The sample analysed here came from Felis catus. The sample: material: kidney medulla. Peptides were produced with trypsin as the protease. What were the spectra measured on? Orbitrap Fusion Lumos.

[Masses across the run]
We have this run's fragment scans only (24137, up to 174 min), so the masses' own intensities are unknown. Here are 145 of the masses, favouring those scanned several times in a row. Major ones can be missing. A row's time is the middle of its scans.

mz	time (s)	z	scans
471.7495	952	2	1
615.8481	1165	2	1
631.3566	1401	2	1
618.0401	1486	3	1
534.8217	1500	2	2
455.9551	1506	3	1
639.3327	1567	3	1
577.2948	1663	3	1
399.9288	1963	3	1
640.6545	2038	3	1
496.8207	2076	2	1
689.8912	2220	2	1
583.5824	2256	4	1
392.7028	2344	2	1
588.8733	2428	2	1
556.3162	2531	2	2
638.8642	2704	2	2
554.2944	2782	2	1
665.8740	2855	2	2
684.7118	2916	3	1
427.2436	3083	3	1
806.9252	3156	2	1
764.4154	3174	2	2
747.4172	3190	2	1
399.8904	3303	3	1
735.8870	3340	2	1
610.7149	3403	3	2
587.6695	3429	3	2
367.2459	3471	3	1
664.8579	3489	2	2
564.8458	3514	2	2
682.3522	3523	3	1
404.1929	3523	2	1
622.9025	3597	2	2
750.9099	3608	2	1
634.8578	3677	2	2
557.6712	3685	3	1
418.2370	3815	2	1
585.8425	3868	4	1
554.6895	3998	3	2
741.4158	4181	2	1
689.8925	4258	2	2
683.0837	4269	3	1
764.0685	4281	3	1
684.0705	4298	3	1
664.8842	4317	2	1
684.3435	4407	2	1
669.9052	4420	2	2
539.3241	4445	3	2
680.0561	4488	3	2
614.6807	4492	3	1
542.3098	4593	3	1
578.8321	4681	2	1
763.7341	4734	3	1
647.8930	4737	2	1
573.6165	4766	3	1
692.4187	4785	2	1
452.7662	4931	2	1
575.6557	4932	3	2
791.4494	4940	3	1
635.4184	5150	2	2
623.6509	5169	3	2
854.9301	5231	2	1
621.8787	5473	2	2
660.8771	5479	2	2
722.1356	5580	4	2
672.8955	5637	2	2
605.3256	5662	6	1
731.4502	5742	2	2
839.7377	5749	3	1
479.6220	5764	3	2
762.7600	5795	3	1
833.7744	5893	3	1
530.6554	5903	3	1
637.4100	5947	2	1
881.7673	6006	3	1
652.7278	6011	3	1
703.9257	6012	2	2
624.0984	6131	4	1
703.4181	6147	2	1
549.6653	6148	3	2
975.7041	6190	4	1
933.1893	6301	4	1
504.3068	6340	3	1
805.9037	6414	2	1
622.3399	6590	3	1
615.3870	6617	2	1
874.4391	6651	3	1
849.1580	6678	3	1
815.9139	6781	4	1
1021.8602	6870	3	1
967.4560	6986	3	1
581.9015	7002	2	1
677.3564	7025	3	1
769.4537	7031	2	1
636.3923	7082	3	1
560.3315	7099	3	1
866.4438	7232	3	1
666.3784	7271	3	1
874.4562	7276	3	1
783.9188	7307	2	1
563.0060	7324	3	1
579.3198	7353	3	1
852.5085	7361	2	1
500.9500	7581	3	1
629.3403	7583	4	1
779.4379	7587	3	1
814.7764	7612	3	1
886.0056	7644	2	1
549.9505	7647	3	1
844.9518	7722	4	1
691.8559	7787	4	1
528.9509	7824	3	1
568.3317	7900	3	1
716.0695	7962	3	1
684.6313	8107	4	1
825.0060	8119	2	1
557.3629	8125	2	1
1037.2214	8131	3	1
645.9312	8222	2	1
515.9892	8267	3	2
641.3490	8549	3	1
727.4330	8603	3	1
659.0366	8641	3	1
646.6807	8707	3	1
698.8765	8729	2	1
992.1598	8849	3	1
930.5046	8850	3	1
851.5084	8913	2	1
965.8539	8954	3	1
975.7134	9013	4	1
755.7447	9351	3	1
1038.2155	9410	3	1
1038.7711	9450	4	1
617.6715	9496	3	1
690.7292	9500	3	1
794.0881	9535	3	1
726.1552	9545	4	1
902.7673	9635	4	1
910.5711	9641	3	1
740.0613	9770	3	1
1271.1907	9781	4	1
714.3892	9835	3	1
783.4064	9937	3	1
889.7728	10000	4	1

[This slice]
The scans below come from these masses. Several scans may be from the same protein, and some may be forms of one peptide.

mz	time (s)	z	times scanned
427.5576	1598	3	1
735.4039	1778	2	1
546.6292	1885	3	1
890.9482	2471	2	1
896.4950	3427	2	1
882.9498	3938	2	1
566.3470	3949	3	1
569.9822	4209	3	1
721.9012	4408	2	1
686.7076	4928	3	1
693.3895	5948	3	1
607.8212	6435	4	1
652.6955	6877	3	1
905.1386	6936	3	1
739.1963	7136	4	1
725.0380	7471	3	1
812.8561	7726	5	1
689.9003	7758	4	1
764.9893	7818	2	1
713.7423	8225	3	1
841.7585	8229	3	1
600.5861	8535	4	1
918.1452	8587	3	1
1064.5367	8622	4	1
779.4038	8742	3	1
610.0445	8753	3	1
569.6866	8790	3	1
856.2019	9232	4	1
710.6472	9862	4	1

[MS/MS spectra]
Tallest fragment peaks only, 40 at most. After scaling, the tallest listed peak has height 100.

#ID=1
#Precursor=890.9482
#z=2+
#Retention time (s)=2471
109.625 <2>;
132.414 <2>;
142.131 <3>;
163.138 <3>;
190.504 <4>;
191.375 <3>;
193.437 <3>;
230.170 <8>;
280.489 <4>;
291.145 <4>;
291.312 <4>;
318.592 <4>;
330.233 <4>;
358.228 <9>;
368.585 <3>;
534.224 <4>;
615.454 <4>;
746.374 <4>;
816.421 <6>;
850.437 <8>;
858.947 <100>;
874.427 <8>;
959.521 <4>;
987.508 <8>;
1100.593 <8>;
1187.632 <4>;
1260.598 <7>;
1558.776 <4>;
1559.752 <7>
Suggested sequence: [TMT6plex]-QVC[Carbamidomethyl]EQLISGQM[Oxidation]SR
Reliability: near certain, 99%
Alternative assignments: none
Protein: Collagen type XII alpha 1 chain (COL12A1, A0ABI7XGY5)
Fragment matches: 230.170 intact tag; 330.233 a1; 358.228 b1; 746.374 b4; 858.947 p-CH4SO 2+; 874.427 b5; 959.521 a6; 987.508 b6; 1100.593 b7; 1187.632 b8; 1260.598 y11-CH4SO

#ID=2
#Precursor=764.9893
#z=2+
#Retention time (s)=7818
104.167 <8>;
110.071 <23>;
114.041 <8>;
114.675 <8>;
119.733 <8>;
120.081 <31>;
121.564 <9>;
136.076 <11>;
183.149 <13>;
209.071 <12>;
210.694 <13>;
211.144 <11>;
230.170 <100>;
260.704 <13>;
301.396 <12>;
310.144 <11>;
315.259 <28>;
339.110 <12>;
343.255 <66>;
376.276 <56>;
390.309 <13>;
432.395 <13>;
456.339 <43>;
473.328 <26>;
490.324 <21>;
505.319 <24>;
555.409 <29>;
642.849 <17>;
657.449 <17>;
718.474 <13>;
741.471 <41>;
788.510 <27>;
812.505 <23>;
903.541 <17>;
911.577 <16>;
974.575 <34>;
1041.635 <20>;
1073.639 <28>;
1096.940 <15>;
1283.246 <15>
Suggested sequence: [TMT6plex]-LLVADAVIEK[TMT6plex]
Reliability: near certain, 99%
Alternative assignments: none
Protein: tryptophan--tRNA ligase (WARS2, A0ABI7Z8J9)
Fragment matches: 230.170 intact tag; 315.259 a1; 343.255 b1; 376.276 y1; 456.339 b2; 505.319 y2; 555.409 b3; 741.471 b5; 788.510 y5; 812.505 b6; 903.541 y6; 911.577 b7; 974.575 y7; 1073.639 y8

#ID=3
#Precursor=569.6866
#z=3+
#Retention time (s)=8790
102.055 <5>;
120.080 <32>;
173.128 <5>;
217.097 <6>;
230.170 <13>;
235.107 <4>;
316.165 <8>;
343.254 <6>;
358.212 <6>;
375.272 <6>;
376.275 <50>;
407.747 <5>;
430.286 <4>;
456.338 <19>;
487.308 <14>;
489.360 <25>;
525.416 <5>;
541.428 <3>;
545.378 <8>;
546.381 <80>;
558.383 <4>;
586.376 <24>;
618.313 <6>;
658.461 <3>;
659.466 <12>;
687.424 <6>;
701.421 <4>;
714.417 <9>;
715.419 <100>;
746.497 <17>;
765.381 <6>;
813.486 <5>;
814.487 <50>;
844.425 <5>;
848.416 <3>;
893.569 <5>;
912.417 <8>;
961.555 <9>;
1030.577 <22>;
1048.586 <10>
Suggested sequence: [TMT6plex]-SIGVEVFSLGIK[TMT6plex]
Reliability: near certain, 99%
Alternative assignments: none
Protein: Collagen type XII alpha 1 chain (COL12A1, A0ABI7XGY5)
Fragment matches: 102.055 E immonium; 120.080 F immonium; 217.097 int FS-H2O; 230.170 intact tag; 235.107 int FS; 376.275 y1; 430.286 b2; 487.308 b3; 489.360 y2; 546.381 y3; 558.383 a4; 586.376 b4; 659.466 y4; 687.424 a5; 715.419 b5; 746.497 y5; 814.487 b6; 893.569 y6; 961.555 b7; 1030.577 b8-H2O; 1048.586 b8

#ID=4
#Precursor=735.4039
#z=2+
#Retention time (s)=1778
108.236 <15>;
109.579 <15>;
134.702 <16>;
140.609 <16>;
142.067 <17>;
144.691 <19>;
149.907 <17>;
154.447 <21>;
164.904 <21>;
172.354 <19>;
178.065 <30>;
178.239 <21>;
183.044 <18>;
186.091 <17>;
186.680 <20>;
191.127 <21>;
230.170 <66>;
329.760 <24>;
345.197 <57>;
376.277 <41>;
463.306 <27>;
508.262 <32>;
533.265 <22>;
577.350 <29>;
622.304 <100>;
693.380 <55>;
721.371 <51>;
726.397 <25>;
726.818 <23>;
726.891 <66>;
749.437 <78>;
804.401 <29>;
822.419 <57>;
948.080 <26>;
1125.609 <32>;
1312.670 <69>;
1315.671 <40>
Suggested sequence: [TMT6plex]-DYNVTANSK[TMT6plex]
Reliability: near certain, 99%
Alternative assignments: none
Protein: L-lactate dehydrogenase (LDHA, A0ABI7YCM0)
Fragment matches: 230.170 intact tag; 345.197 b1; 376.277 y1; 463.306 y2; 508.262 b2; 577.350 y3; 622.304 b3; 693.380 a4; 721.371 b4; 726.397 p-H2O 2+; 726.891 p-NH3 2+; 749.437 y5; 804.401 b5-H2O; 822.419 b5; 1125.609 y8

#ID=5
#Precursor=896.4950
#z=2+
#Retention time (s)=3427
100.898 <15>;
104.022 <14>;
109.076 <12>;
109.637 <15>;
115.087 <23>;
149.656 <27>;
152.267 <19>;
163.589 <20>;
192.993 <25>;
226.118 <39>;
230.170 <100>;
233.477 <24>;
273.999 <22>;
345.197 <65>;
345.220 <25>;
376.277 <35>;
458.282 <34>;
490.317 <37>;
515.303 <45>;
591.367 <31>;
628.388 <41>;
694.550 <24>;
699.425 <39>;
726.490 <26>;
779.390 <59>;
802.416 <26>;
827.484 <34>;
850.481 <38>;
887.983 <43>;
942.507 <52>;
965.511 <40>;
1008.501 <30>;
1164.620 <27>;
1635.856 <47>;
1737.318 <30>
Suggested sequence: [TMT6plex]-DLGLAQDSATNTK[TMT6plex]
Reliability: near certain, 98%
Alternative assignments: none
Protein: 3-hydroxyisobutyrate dehydrogenase (HIBADH, A0ABI7XB76)
Fragment matches: 230.170 intact tag; 345.197 b1; 376.277 y1; 458.282 b2; 515.303 b3; 591.367 y3; 628.388 b4; 699.425 b5; 827.484 b6; 850.481 y6; 887.983 p-NH3 2+; 942.507 b7; 965.511 y7

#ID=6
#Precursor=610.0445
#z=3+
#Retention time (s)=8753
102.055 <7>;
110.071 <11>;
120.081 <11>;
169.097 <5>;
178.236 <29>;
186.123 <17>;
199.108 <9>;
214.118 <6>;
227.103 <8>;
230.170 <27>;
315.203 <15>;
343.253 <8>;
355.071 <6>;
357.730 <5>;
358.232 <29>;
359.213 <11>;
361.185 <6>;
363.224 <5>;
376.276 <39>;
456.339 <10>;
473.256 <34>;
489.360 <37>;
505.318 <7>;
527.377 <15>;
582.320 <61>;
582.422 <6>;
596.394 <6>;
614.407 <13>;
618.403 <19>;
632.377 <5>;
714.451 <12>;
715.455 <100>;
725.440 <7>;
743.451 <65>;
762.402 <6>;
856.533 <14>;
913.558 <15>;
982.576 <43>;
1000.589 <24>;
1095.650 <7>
Suggested sequence: [TMT6plex]-IIASELGSLPELK[TMT6plex]
Reliability: near certain, 99%
Alternative assignments: none
Protein: leucine--tRNA ligase (LARS1, A0ABI7Y1U2)
Fragment matches: 102.055 E immonium; 199.108 int PE-CO; 227.103 int PE; 230.170 intact tag; 343.253 b1; 358.232 y4 2+; 376.276 y1; 456.339 b2; 489.360 y2; 527.377 b3; 596.394 b4-H2O; 614.407 b4; 618.403 y3; 715.455 y4; 725.440 b5-H2O; 743.451 b5; 856.533 b6; 913.558 b7; 982.576 b8-H2O; 1000.589 b8

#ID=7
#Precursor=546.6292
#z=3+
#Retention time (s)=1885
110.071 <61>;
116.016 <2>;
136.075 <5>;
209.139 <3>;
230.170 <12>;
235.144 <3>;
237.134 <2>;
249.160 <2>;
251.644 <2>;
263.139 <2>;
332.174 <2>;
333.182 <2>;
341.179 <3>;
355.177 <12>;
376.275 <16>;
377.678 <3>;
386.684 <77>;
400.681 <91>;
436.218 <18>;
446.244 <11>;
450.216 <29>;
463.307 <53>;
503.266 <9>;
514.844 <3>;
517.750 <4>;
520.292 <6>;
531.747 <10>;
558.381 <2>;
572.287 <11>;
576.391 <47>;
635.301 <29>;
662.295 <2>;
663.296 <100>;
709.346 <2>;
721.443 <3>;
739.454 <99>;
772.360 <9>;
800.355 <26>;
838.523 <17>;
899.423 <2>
Suggested sequence: [TMT6plex]-TDGC[Carbamidomethyl]HVYLSK[TMT6plex]
Reliability: near certain, 99%
Alternative assignments: none
Protein: Adenylyl cyclase-associated protein (CAP1, A0ABI8AJ08)
Fragment matches: 110.071 H immonium; 136.075 Y immonium; 209.139 int HV-CO; 230.170 intact tag; 235.144 int VY-CO; 237.134 int HV; 263.139 int VY; 376.275 y1; 400.681 b5 2+; 446.244 b2; 450.216 b6 2+; 463.307 y2; 503.266 b3; 531.747 b7 2+; 558.381 y3-H2O; 576.391 y3; 635.301 a4; 663.296 b4; 721.443 y4-H2O; 739.454 y4; 772.360 a5; 800.355 b5; 838.523 y5; 899.423 b6

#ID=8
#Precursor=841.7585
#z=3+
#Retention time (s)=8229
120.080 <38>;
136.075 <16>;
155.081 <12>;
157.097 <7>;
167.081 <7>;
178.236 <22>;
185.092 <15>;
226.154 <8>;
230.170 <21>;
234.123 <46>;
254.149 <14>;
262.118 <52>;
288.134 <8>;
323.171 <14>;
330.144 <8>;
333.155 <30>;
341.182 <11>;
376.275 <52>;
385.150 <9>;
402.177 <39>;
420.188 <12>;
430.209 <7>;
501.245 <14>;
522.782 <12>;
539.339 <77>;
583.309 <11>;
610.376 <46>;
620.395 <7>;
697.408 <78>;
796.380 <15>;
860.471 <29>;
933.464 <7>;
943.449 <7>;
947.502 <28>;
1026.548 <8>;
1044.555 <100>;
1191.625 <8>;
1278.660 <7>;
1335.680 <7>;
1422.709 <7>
Suggested sequence: NFASVPGVSLESGSFPSYSAYK[TMT6plex]
Reliability: near certain, 99%
Alternative assignments: none
Protein: Collagen type XII alpha 1 chain (COL12A1, A0ABI7XGY5)
Fragment matches: 120.080 F immonium; 136.075 Y immonium; 155.081 int PG; 157.097 int GV; 167.081 int PS-H2O; 185.092 int PS; 230.170 intact tag; 234.123 a2; 254.149 int VPG; 262.118 b2; 333.155 b3; 341.182 int SVPG; 376.275 y1; 402.177 b4-H2O; 420.188 b4; 501.245 b5-H2O; 522.782 y7 2+; 539.339 y2; 583.309 int PGVSLE; 610.376 y3; 697.408 y4; 860.471 y5; 947.502 y6; 1026.548 y7-H2O; 1044.555 y7; 1191.625 y8; 1278.660 y9; 1335.680 y10; 1422.709 y11

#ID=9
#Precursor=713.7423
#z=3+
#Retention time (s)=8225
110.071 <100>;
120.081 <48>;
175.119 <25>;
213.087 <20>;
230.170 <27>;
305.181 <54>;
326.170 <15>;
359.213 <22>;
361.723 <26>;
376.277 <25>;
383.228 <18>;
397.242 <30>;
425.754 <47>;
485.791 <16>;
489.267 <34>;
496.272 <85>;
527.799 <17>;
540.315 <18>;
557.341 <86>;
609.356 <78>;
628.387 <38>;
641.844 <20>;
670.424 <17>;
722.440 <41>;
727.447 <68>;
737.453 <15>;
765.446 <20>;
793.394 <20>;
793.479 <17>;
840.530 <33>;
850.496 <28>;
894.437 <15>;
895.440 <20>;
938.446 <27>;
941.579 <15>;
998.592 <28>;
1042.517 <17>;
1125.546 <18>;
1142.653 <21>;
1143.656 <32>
Suggested sequence: [TMT6plex]-EHLLAGFGSGTLGLPALTR
Reliability: near certain, 99%
Alternative assignments: none
Protein: Epiplakin 1 (EPPK1, A0ABI7VST6)
Fragment matches: 110.071 H immonium; 120.081 F immonium; 175.119 y1; 230.170 intact tag; 305.181 b3 2+; 359.213 b1; 361.723 b4 2+; 383.228 int PALT; 397.242 b5 2+; 425.754 b6 2+; 496.272 b2; 527.799 b8 2+; 540.315 y5-NH3; 557.341 y5; 609.356 b3; 670.424 y6; 722.440 b4; 727.447 y7; 793.479 b5; 840.530 y8; 850.496 b6; 941.579 y9; 998.592 y10; 1142.653 y12

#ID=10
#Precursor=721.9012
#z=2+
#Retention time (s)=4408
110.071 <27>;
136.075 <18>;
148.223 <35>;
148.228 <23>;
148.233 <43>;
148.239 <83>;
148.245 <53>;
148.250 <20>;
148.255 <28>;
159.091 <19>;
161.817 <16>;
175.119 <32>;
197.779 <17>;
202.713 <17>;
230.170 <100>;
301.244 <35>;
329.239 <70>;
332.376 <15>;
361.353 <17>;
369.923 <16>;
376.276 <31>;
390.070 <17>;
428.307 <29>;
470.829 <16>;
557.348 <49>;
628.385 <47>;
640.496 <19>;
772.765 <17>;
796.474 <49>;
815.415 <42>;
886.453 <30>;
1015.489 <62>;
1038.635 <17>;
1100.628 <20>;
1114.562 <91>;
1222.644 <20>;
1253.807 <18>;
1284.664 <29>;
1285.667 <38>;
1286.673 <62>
Suggested sequence: [TMT6plex]-VVEAPAWAGSAR
Reliability: very likely, 90%
Alternative assignments: none
Fragment matches: 159.091 W immonium; 175.119 y1; 230.170 intact tag; 301.244 a1; 329.239 b1; 428.307 b2; 557.348 b3; 628.385 b4; 796.474 b6; 815.415 y8; 886.453 y9; 1015.489 y10; 1114.562 y11

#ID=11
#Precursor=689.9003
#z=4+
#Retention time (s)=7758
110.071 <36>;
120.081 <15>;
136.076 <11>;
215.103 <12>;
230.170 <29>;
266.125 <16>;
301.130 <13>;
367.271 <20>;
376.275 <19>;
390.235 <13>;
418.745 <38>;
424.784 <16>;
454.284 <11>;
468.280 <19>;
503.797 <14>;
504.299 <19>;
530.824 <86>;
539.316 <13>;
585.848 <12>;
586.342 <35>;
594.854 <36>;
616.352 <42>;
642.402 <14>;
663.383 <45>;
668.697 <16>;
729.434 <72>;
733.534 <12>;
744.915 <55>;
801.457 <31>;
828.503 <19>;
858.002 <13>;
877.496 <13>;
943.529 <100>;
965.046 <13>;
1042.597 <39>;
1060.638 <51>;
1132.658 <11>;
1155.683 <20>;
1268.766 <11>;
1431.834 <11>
Suggested sequence: [TMT6plex]-VTEGLVDVILYHQPDDK[TMT6plex]K[TMT6plex]
Reliability: near certain, 99%
Alternative assignments: none
Protein: RRM domain-containing protein (HNRNPR, A0ABI8A0B9)
Fragment matches: 110.071 H immonium; 136.076 Y immonium; 215.103 int VD; 230.170 intact tag; 266.125 int HQ; 301.130 int YH; 367.271 y2 2+; 376.275 y1; 424.784 y3 2+; 530.824 y5 2+; 585.848 y6-H2O 2+; 586.342 y6-NH3 2+; 594.854 y6 2+; 616.352 b4; 663.383 y7 2+; 729.434 b5; 733.534 y2; 744.915 y8 2+; 801.457 y9 2+; 828.503 b6; 858.002 y10 2+; 943.529 b7; 965.046 y12 2+; 1042.597 b8; 1060.638 y5; 1155.683 b9; 1268.766 b10; 1431.834 b11

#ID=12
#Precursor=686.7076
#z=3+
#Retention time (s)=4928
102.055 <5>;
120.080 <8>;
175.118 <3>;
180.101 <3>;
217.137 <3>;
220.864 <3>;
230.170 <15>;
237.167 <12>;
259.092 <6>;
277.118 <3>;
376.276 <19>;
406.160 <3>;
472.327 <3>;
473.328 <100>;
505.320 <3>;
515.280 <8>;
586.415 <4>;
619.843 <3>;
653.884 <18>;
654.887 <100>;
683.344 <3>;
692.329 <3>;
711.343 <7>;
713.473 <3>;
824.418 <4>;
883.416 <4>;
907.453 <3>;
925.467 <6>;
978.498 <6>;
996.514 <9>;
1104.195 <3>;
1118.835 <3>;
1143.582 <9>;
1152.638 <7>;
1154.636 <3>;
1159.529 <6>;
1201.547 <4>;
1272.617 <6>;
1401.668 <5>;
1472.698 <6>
Suggested sequence: ISASSQHLTAFEEAIPK[TMT6plex]
Reliability: near certain, 99%
Alternative assignments: none
Protein: Aspartyl aminopeptidase (DNPEP, A0ABI7XXC0)
Fragment matches: 102.055 E immonium; 120.080 F immonium; 230.170 intact tag; 237.167 y2 2+; 259.092 int EE; 277.118 int FE; 376.276 y1; 406.160 int FEE; 473.328 y2; 586.415 y3; 683.344 a7; 692.329 b13-H2O 2+; 711.343 b7; 824.418 b8; 907.453 b9-H2O; 925.467 b9; 978.498 b10-H2O; 996.514 b10; 1143.582 b11; 1272.617 b12; 1401.668 b13; 1472.698 b14

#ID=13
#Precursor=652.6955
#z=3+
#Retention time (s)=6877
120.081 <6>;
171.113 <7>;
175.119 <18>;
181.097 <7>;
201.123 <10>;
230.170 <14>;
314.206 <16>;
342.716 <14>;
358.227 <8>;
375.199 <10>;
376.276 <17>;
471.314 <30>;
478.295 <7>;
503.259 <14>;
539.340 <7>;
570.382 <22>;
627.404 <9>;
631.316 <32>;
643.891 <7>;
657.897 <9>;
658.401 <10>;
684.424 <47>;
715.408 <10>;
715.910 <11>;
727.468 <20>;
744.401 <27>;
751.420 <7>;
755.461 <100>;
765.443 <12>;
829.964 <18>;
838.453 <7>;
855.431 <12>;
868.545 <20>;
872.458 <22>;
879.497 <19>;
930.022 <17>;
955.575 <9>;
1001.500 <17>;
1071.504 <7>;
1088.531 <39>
Suggested sequence: [TMT6plex]-AGLVGGALSEQLQQAER
Reliability: near certain, 99%
Alternative assignments: none
Protein: Epiplakin 1 (EPPK1, A0ABI7VST6)
Fragment matches: 171.113 int GL; 175.119 y1; 201.123 int LS; 230.170 intact tag; 358.227 b2; 375.199 y3; 471.314 b3; 503.259 y4; 570.382 b4; 627.404 b5; 631.316 y5; 684.424 b6; 727.468 a7; 744.401 y6; 755.461 b7; 855.431 y7-NH3; 868.545 b8; 872.458 y7; 955.575 b9; 1001.500 y8; 1071.504 y9-NH3; 1088.531 y9

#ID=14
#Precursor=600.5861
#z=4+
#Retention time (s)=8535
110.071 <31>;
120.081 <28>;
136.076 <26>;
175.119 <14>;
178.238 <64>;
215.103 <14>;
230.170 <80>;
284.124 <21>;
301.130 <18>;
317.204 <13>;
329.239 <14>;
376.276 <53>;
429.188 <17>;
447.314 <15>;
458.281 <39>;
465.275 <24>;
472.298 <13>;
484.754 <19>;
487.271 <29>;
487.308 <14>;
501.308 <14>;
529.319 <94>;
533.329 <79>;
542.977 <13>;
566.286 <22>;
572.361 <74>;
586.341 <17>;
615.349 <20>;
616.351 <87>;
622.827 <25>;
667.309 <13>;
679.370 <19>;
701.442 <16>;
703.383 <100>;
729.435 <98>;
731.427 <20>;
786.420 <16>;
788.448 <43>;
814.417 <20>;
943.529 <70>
Relative to scan 11, the neutral mass is about 357.26 Da lighter. Recurring here: scan 11's b4, b5, b7 and y1. Shifted by that mass, divided by the ion's charge: scan 11's y5 to 703.383 (y4 here), y7 2+ to 484.754 (y6 2+ here), y8 2+ to 566.286 (y7 2+ here), y9 2+ to 622.827 (y8 2+ here), y10 2+ to 679.370 (y9 2+ here).
Suggested sequence: [TMT6plex]-VTEGLVDVILYHQPDDK[TMT6plex]
Reliability: near certain, 98%
Alternative assignments: none
Protein: RRM domain-containing protein (HNRNPR, A0ABI8A0B9)
Fragment matches: 110.071 H immonium; 136.076 Y immonium; 215.103 int VD; 230.170 intact tag; 301.130 int YH; 329.239 b1; 376.276 y1; 429.188 int YHQ; 484.754 y6 2+; 566.286 y7 2+; 616.351 b4; 622.827 y8 2+; 679.370 y9 2+; 701.442 a5; 703.383 y4; 729.435 b5; 786.420 y11 2+; 814.417 y5-NH3; 943.529 b7

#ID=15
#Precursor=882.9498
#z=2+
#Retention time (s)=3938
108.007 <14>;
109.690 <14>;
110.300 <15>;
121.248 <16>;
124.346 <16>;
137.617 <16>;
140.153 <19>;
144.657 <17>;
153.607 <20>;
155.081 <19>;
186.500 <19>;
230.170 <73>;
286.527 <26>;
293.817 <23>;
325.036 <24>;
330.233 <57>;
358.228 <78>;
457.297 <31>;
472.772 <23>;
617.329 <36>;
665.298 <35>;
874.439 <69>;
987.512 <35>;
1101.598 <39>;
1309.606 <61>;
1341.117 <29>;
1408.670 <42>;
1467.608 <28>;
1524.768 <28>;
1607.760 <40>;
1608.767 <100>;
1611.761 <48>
Suggested sequence: [TMT6plex]-QVC[Carbamidomethyl]EQLISGQMSR
Reliability: near certain, 99%
Alternative assignments: none
Protein: Collagen type XII alpha 1 chain (COL12A1, A0ABI7XGY5)
Fragment matches: 230.170 intact tag; 330.233 a1; 358.228 b1; 457.297 b2; 617.329 b3; 665.298 y6; 987.512 b6

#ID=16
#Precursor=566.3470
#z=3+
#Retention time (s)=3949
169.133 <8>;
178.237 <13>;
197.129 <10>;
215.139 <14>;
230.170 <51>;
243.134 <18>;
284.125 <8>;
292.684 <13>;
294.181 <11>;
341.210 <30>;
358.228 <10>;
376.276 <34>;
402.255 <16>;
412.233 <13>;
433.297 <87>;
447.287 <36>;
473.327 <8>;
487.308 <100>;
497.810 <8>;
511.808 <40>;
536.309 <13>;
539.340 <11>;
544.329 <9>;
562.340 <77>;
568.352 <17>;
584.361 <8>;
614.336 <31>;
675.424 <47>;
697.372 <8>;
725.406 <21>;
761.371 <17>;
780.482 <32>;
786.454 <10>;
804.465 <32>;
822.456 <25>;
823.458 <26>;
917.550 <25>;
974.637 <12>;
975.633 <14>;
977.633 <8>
Suggested sequence: [TMT6plex]-KEPPVLELEGK[TMT6plex]
Reliability: toss-up, 50%
Alternative assignments: K[TMT6plex]EPPVLELEGK[TMT6plex] (toss-up, 50%)
Same sequence; the site is what is uncertain.
Protein: Adenylyl cyclase-associated protein (CAP1, A0ABI8AJ08)
Fragment matches, assuming the first: 169.133 int PV-CO; 197.129 int PV; 215.139 int LE-CO; 230.170 intact tag; 243.134 int LE; 292.684 b3 2+; 294.181 int PPV; 341.210 b4 2+; 376.276 y1; 433.297 y2; 447.287 b6 2+; 487.308 b2; 511.808 b7 2+; 536.309 int PPVLE; 544.329 y3-H2O; 562.340 y3; 568.352 b8 2+; 584.361 b3; 675.424 y4; 780.482 b5; 786.454 y5-H2O; 804.465 y5; 917.550 y6

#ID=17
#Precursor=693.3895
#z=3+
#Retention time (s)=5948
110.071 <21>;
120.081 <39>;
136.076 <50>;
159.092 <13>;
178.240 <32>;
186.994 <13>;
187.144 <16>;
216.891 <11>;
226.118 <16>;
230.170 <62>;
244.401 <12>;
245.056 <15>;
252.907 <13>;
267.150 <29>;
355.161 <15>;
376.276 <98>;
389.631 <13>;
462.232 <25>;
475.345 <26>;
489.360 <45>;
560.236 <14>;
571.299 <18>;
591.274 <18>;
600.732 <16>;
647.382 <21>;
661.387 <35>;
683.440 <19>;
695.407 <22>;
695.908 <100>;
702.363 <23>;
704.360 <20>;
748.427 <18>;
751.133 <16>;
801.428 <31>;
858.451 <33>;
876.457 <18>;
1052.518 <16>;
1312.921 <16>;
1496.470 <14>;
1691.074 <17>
Suggested sequence: [TMT6plex]-QTGEGVGPQEYTLIK[TMT6plex]
Reliability: very likely, 90%
Alternative assignments: none
Protein: leucine--tRNA ligase (LARS1, A0ABI7Y1U2)
Fragment matches: 136.076 Y immonium; 230.170 intact tag; 355.161 int PQE; 376.276 y1; 489.360 y2; 702.363 b5; 801.428 b6; 858.451 b7

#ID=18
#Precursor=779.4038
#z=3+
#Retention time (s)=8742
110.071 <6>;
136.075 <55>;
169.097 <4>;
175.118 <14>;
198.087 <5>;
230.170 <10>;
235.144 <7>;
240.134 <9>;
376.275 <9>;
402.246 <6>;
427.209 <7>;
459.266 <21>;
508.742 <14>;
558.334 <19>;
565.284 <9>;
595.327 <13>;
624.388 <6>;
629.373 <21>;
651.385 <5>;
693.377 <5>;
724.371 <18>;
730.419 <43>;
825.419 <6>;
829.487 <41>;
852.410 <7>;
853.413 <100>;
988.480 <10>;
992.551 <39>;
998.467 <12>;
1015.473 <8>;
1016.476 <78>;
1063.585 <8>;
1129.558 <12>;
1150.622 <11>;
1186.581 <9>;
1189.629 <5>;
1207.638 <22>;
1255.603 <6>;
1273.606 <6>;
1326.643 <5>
Suggested sequence: [TMT6plex]-TTYEEYLGSAYVTAVGNLR
Reliability: near certain, 99%
Alternative assignments: none
Protein: Lactotransferrin (LTF, A0ABI7ZHK1)
Fragment matches: 136.075 Y immonium; 175.118 y1; 230.170 intact tag; 402.246 y3; 459.266 y4; 558.334 y5; 595.327 b3; 629.373 y6; 724.371 b4; 730.419 y7; 825.419 a5; 829.487 y8; 853.413 b5; 988.480 a6; 992.551 y9; 998.467 b6-H2O; 1016.476 b6; 1063.585 y10; 1129.558 b7; 1150.622 y11; 1186.581 b8; 1189.629 y12-H2O; 1207.638 y12; 1255.603 b9-H2O; 1273.606 b9; 1326.643 b10-H2O

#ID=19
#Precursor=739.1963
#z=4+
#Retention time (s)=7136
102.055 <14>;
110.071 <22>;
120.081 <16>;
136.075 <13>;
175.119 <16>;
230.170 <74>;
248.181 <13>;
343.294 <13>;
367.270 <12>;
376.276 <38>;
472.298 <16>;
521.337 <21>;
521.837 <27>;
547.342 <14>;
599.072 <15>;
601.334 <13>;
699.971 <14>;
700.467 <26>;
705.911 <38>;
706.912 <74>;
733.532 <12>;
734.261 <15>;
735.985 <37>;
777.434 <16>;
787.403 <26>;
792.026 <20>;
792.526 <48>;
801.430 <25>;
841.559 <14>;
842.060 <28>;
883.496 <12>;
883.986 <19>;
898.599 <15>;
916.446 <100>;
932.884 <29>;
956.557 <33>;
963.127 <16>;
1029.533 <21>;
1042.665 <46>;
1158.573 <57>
Suggested sequence: [TMT6plex]-EIEGEEIEIVLAK[TMT6plex]PPDK[TMT6plex]K[TMT6plex]
Reliability: near certain, 99%
Alternative assignments: none
Protein: RRM domain-containing protein (HNRNPR, A0ABI8A0B9)
Fragment matches: 102.055 E immonium; 230.170 intact tag; 367.270 y2 2+; 376.276 y1; 472.298 b2; 521.837 y5 2+; 601.334 b3; 700.467 y6 2+; 733.532 y2; 735.985 y7 2+; 787.403 b5; 792.526 y8 2+; 842.060 y9 2+; 898.599 y10 2+; 916.446 b6; 956.557 b13 2+; 963.127 y11 2+; 1029.533 b7; 1042.665 y5; 1158.573 b8

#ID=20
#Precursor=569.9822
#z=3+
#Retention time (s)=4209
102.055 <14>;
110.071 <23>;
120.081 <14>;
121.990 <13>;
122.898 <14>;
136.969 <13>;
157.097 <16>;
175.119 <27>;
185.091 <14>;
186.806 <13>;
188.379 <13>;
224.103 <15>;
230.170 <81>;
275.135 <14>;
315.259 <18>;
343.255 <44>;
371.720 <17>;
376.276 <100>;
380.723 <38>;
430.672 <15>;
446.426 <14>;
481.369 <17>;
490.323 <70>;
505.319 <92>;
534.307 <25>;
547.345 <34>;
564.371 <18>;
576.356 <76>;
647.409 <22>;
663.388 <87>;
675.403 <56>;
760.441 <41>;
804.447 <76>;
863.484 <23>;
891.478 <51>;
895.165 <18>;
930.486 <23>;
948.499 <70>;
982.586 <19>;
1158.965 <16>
Suggested sequence: [TMT6plex]-LFGQESGPSAEK[TMT6plex]
Reliability: near certain, 99%
Alternative assignments: none
Protein: FUN14 domain-containing protein 2 (FUNDC2, A0ABI7VTB5)
Fragment matches: 102.055 E immonium; 120.081 F immonium; 157.097 int PS-CO; 185.091 int PS; 230.170 intact tag; 315.259 a1; 343.255 b1; 371.720 y5-H2O 2+; 376.276 y1; 380.723 y5 2+; 490.323 b2; 505.319 y2; 547.345 b3; 576.356 y3; 647.409 a4; 663.388 y4; 675.403 b4; 760.441 y5; 804.447 b5; 863.484 a6; 891.478 b6; 930.486 b7-H2O; 948.499 b7

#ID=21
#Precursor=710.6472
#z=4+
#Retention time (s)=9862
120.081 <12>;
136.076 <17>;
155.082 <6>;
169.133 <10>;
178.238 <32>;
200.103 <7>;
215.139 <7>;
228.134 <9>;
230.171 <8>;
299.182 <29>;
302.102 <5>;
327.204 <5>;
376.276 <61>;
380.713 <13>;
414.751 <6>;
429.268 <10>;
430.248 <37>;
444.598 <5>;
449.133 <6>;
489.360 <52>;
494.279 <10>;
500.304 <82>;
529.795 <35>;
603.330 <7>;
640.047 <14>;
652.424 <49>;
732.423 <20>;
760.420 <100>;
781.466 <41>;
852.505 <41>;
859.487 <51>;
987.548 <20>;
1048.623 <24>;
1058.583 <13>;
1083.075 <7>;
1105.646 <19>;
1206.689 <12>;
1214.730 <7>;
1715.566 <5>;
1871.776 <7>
Suggested sequence: [TMT6plex]-AGAAPYVQAFDSLLTGPVAEYLK[TMT6plex]
Reliability: near certain, 99%
Alternative assignments: none
Protein: Adenylyl cyclase-associated protein (CAP1, A0ABI8AJ08)
Fragment matches: 120.081 F immonium; 136.076 Y immonium; 155.082 int GP; 200.103 int QA; 215.139 int LT; 228.134 int VQ; 230.171 intact tag; 376.276 y1; 429.268 b3; 489.360 y2; 500.304 b4; 652.424 y3; 732.423 a6; 760.420 b6; 781.466 y4; 852.505 y5; 859.487 b7; 987.548 b8; 1048.623 y7; 1058.583 b9; 1105.646 y8; 1206.689 y9

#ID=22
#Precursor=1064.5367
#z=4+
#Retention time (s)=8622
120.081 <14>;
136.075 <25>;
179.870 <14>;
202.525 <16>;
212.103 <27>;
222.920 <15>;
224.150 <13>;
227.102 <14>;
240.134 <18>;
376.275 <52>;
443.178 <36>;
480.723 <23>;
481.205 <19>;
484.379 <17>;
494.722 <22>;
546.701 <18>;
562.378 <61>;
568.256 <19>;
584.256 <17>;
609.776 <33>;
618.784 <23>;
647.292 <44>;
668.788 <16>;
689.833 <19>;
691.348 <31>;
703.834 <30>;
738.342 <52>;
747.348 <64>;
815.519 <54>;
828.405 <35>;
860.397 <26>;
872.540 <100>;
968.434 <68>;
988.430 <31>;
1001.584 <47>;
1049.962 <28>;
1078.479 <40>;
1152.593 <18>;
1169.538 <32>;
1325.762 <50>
Suggested sequence: [TMT6plex]-GSETSHC[Carbamidomethyl]FTGLSPETDYGVTVFVQTPNLEGPGVSVK[TMT6plex]
Reliability: near certain, 99%
Alternative assignments: none
Protein: Collagen type XII alpha 1 chain (COL12A1, A0ABI7XGY5)
Fragment matches: 120.081 F immonium; 136.075 Y immonium; 212.103 int PN; 227.102 int PE; 376.275 y1; 443.178 int PETD; 494.722 b7 2+; 562.378 y3; 568.256 b8 2+; 609.776 b9-H2O 2+; 618.784 b9 2+; 647.292 b10 2+; 691.348 b5; 703.834 b11 2+; 738.342 b12-H2O 2+; 747.348 b12 2+; 815.519 y6; 828.405 b6; 860.397 b14 2+; 872.540 y7; 968.434 b16 2+; 988.430 b7; 1001.584 y8; 1049.962 b17 2+; 1078.479 b18 2+; 1169.538 b20-H2O 2+; 1325.762 y11

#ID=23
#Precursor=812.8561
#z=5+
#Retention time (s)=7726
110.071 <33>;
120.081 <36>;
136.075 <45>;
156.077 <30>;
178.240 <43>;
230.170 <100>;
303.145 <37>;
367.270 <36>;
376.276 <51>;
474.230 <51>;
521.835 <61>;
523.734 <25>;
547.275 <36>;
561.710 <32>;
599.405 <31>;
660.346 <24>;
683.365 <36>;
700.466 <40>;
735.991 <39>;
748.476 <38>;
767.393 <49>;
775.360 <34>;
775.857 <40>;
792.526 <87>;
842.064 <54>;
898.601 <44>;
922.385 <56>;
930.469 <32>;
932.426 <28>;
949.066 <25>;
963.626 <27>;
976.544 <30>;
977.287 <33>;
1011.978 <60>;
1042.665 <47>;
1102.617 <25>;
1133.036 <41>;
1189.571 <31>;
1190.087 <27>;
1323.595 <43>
Against scan 19, this peptide measures about 1106.49 Da heavier. The peaks in common include scan 19's y2 2+, y5, y5 2+, y6 2+, y7 2+, y8 2+, y9 2+ and y10 2+.
Suggested sequence: [TMT6plex]-AMDEMN[Deamidated]GK[TMT6plex]EIEGEEIEIVLAK[TMT6plex]PPDK[TMT6plex]K[TMT6plex]
Reliability: very likely, 85%
Alternative assignments: none
Protein: RRM domain-containing protein (HNRNPR, A0ABI8A0B9)
Fragment matches: 230.170 intact tag; 367.270 y2 2+; 376.276 y1; 521.835 y5 2+; 547.275 b3; 561.710 y9 3+; 599.405 y10 3+; 700.466 y6 2+; 735.991 y7 2+; 792.526 y8 2+; 842.064 y9 2+; 898.601 y10 2+; 922.385 b6; 1011.978 b14 2+; 1042.665 y5; 1133.036 b16 2+; 1189.571 b17 2+

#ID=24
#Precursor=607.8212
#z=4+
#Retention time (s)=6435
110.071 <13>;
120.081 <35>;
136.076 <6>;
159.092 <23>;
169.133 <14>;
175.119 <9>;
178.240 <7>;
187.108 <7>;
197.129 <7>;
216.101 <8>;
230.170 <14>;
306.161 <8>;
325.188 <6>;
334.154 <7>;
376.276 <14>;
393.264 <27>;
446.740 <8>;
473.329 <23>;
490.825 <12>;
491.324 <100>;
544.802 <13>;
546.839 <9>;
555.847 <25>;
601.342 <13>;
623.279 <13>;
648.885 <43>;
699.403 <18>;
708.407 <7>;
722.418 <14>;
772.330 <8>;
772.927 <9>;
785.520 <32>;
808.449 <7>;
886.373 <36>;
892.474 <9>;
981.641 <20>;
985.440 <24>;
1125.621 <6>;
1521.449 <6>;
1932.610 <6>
Suggested sequence: DVTHSTMNVFWEPVPGK[TMT6plex]VR
Reliability: very likely, 90%
Alternative assignments: none
Protein: Collagen type XII alpha 1 chain (COL12A1, A0ABI7XGY5)
Fragment matches: 110.071 H immonium; 120.081 F immonium; 159.092 W immonium; 169.133 int PV-CO; 175.119 y1; 187.108 a2; 197.129 int PV; 230.170 intact tag; 306.161 int FW-CO; 334.154 int FW; 393.264 y5 2+; 491.324 y7 2+; 546.839 y8-H2O 2+; 555.847 y8 2+; 623.279 b6-H2O; 648.885 y9 2+; 722.418 y10 2+; 772.330 b7; 785.520 y5; 886.373 b8; 981.641 y7; 985.440 b9

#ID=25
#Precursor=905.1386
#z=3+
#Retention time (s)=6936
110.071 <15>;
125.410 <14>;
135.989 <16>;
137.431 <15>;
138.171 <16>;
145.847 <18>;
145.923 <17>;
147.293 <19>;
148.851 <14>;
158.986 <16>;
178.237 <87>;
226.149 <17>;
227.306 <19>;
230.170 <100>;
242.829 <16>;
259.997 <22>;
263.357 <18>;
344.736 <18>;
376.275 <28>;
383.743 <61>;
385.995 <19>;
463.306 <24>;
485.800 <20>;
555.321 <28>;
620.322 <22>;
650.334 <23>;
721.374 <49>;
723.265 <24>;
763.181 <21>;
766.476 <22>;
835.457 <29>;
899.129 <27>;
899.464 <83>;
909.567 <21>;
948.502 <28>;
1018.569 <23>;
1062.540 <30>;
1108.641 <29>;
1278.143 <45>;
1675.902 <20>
Suggested sequence: [TMT6plex]-FNETLNNIGENEGGIDK[TMT6plex]FSR selected as M+1
Reliability: very likely, 90%
Alternative assignments: none
Protein: 1,4-alpha-glucan-branching enzyme (GBE1, Q6T308)
Fragment matches: 230.170 intact tag; 383.743 y4 2+; 620.322 b3; 721.374 b4; 766.476 y4; 899.129 p-NH3 3+; 899.464 p-NH3 3+ iso1; 948.502 b6; 1062.540 b7; 1108.641 y8

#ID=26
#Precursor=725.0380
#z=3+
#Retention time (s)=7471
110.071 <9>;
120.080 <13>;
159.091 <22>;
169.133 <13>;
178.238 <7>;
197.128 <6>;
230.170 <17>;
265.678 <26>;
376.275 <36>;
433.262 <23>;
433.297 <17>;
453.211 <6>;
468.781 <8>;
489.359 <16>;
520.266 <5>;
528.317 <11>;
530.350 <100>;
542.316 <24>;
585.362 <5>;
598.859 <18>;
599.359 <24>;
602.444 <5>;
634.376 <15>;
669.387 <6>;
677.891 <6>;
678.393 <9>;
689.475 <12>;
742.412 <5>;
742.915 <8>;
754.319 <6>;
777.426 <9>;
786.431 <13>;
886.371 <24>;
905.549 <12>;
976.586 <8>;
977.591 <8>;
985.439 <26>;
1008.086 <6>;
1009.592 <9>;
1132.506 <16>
Against scan 24, the neutral mass is about 255.16 Da lighter. Recurring here: that scan's b8 and b9. Shifted by that mass, divided by the ion's charge: that scan's y5 to 530.350 (y3 here), y5 2+ to 265.678 (y3 2+ here).
Suggested sequence: DVTHSTMNVFWEPVPGK[TMT6plex]
Reliability: very likely, 90%
Alternative assignments: none
Protein: Collagen type XII alpha 1 chain (COL12A1, A0ABI7XGY5)
Fragment matches: 110.071 H immonium; 120.080 F immonium; 159.091 W immonium; 169.133 int PV-CO; 197.128 int PV; 230.170 intact tag; 265.678 y3 2+; 376.275 y1; 433.297 y2; 453.211 b4; 530.350 y3; 754.319 b7-H2O; 886.371 b8; 985.439 b9; 1132.506 b10

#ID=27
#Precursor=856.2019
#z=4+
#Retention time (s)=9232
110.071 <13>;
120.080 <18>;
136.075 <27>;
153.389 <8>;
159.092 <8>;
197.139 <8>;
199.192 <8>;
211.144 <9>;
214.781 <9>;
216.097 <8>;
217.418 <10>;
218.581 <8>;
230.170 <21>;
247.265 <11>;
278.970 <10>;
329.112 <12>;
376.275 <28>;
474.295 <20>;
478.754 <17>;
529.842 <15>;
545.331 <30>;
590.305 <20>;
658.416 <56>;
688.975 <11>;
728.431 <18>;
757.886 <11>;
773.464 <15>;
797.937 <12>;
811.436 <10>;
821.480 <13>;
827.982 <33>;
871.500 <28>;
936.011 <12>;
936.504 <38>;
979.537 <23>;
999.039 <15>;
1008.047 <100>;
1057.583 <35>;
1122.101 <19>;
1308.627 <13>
Suggested sequence: [TMT6plex]-MIALYDNEEVGSESAQGAQSLLTELVLRR
Reliability: very likely, 90%
Alternative assignments: none
Protein: Aspartyl aminopeptidase (DNPEP, A0ABI7XXC0)
Fragment matches: 136.075 Y immonium; 216.097 int QS; 230.170 intact tag; 474.295 b2; 545.331 b3; 658.416 b4; 728.431 y13 2+; 821.480 b5; 827.982 y15 2+; 871.500 y16 2+; 936.011 y17 2+; 936.504 b6; 979.537 y18 2+; 999.039 y19-H2O 2+; 1008.047 y19 2+; 1057.583 y20 2+; 1122.101 y21 2+; 1308.627 b9

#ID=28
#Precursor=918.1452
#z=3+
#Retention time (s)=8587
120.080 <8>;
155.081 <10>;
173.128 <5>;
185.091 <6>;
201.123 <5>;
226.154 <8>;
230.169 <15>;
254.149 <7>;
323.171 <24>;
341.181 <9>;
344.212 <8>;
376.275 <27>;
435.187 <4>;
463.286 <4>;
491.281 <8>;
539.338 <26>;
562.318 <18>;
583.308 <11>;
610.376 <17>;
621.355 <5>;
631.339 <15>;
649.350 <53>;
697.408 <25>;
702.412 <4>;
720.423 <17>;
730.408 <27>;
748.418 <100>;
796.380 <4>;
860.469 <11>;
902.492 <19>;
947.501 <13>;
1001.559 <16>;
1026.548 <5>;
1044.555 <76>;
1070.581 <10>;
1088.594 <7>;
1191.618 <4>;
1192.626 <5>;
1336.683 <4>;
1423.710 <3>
Against scan 8, the neutral mass is about 229.16 Da heavier. Recurring here: scan 8's y1, y2, y3, y4, y5, y6, y7 and y8. Moved by the same mass: scan 8's b2 to 491.281, b3 to 562.318, b4 to 649.350.
Suggested sequence: [TMT6plex]-NFASVPGVSLESGSFPSYSAYK[TMT6plex]
Reliability: near certain, 99%
Alternative assignments: none
Protein: Collagen type XII alpha 1 chain (COL12A1, A0ABI7XGY5)
Fragment matches: 120.080 F immonium; 155.081 int PG; 173.128 int SL-CO; 185.091 int PS; 201.123 int SL; 230.169 intact tag; 254.149 int VPG; 341.181 int SVPG; 344.212 b1; 376.275 y1; 435.187 int PSYS; 463.286 a2; 491.281 b2; 539.338 y2; 562.318 b3; 583.308 int PGVSLE; 610.376 y3; 621.355 a4; 631.339 b4-H2O; 649.350 b4; 697.408 y4; 720.423 a5; 730.408 b5-H2O; 748.418 b5; 860.469 y5; 902.492 b7; 947.501 y6; 1001.559 b8; 1026.548 y7-H2O; 1044.555 y7; 1070.581 b9-H2O; 1088.594 b9; 1191.618 y8; 1192.626 y8 iso1

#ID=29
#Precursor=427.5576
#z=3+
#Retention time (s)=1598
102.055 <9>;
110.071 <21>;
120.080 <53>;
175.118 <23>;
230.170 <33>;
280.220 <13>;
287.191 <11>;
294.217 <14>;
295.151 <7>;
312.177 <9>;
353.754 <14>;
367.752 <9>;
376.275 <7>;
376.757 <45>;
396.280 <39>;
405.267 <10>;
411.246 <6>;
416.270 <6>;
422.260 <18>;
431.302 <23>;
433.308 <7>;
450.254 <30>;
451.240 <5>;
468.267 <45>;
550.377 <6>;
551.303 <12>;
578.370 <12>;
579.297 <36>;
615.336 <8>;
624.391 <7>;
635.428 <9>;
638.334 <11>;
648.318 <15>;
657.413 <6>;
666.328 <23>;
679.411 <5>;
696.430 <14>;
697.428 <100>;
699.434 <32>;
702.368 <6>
Suggested sequence: [TMT6plex]-GYESFGVHR
Reliability: near certain, 99%
Alternative assignments: none
Protein: 1,4-alpha-glucan-branching enzyme (GBE1, Q6T308)
Fragment matches: 102.055 E immonium; 110.071 H immonium; 120.080 F immonium; 175.118 y1; 230.170 intact tag; 287.191 b1; 295.151 y2-NH3; 312.177 y2; 411.246 y3; 422.260 a2; 450.254 b2; 451.240 y4-NH3; 468.267 y4; 551.303 a3; 579.297 b3; 615.336 y5; 638.334 a4; 648.318 b4-H2O; 666.328 b4; 702.368 y6

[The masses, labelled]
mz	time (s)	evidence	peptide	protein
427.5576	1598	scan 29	[TMT6plex]-GYESFGVHR	GBE1
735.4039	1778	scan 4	[TMT6plex]-DYNVTANSK[TMT6plex]	LDHA
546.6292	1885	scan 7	[TMT6plex]-TDGC[Carbamidomethyl]HVYLSK[TMT6plex]	CAP1
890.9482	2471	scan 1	[TMT6plex]-QVC[Carbamidomethyl]EQLISGQM[Oxidation]SR	COL12A1
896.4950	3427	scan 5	[TMT6plex]-DLGLAQDSATNTK[TMT6plex]	HIBADH
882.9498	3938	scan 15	[TMT6plex]-QVC[Carbamidomethyl]EQLISGQMSR	COL12A1
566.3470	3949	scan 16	[TMT6plex]-KEPPVLELEGK[TMT6plex] (site uncertain)	CAP1
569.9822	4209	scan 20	[TMT6plex]-LFGQESGPSAEK[TMT6plex]	FUNDC2
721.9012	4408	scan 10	[TMT6plex]-VVEAPAWAGSAR	-
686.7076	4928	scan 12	ISASSQHLTAFEEAIPK[TMT6plex]	DNPEP
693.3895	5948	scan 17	[TMT6plex]-QTGEGVGPQEYTLIK[TMT6plex]	LARS1
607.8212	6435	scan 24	DVTHSTMNVFWEPVPGK[TMT6plex]VR	COL12A1
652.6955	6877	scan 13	[TMT6plex]-AGLVGGALSEQLQQAER	EPPK1
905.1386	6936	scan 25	[TMT6plex]-FNETLNNIGENEGGIDK[TMT6plex]FSR selected as M+1	GBE1
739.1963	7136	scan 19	[TMT6plex]-EIEGEEIEIVLAK[TMT6plex]PPDK[TMT6plex]K[TMT6plex]	HNRNPR
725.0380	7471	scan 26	DVTHSTMNVFWEPVPGK[TMT6plex]	COL12A1
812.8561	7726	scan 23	[TMT6plex]-AMDEMN[Deamidated]GK[TMT6plex]EIEGEEIEIVLAK[TMT6plex]PPDK[TMT6plex]K[TMT6plex]	HNRNPR
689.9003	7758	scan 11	[TMT6plex]-VTEGLVDVILYHQPDDK[TMT6plex]K[TMT6plex]	HNRNPR
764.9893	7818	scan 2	[TMT6plex]-LLVADAVIEK[TMT6plex]	WARS2
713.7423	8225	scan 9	[TMT6plex]-EHLLAGFGSGTLGLPALTR	EPPK1
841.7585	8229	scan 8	NFASVPGVSLESGSFPSYSAYK[TMT6plex]	COL12A1
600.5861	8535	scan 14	[TMT6plex]-VTEGLVDVILYHQPDDK[TMT6plex]	HNRNPR
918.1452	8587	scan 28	[TMT6plex]-NFASVPGVSLESGSFPSYSAYK[TMT6plex]	COL12A1
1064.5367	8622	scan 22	[TMT6plex]-GSETSHC[Carbamidomethyl]FTGLSPETDYGVTVFVQTPNLEGPGVSVK[TMT6plex]	COL12A1
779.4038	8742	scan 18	[TMT6plex]-TTYEEYLGSAYVTAVGNLR	LTF
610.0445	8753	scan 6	[TMT6plex]-IIASELGSLPELK[TMT6plex]	LARS1
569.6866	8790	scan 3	[TMT6plex]-SIGVEVFSLGIK[TMT6plex]	COL12A1
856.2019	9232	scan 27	[TMT6plex]-MIALYDNEEVGSESAQGAQSLLTELVLRR	DNPEP
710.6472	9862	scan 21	[TMT6plex]-AGAAPYVQAFDSLLTGPVAEYLK[TMT6plex]	CAP1

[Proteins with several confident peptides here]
- Scans 1, 3, 8, 15, 22, 24, 26 and 28: 6 peptides of Collagen type XII alpha 1 chain (COL12A1, A0ABI7XGY5). These scans cover residues 266-277, 1576-1594, 2251-2286, 2532-2553 and 2909-2921 of its 3062 residues.
- Scans 6 and 17: 2 peptides of leucine--tRNA ligase (LARS1, A0ABI7Y1U2). These scans cover residues 254-268 and 971-983 of its 1176 residues.
- Scans 7, 16 and 21: 3 peptides of Adenylyl cyclase-associated protein (CAP1, A0ABI8AJ08). These scans cover residues 42-64, 321-331 and 417-426 of its 479 residues.
- Scans 9 and 13: 2 peptides of Epiplakin 1 (EPPK1, A0ABI7VST6). These scans cover residues 1310-1326 and 2550-2568 of its 5019 residues.
- Scans 11, 14, 19 and 23: 4 peptides of RRM domain-containing protein (HNRNPR, A0ABI8A0B9). These scans cover residues 276-293 and 397-422 of its 640 residues.
- Scans 12 and 27: 2 peptides of Aspartyl aminopeptidase (DNPEP, A0ABI7XXC0). These scans cover residues 312-357 of its 493 residues.
- Scans 25 and 29: 2 peptides of 1,4-alpha-glucan-branching enzyme (GBE1, Q6T308). These scans cover residues 49-77 of its 699 residues.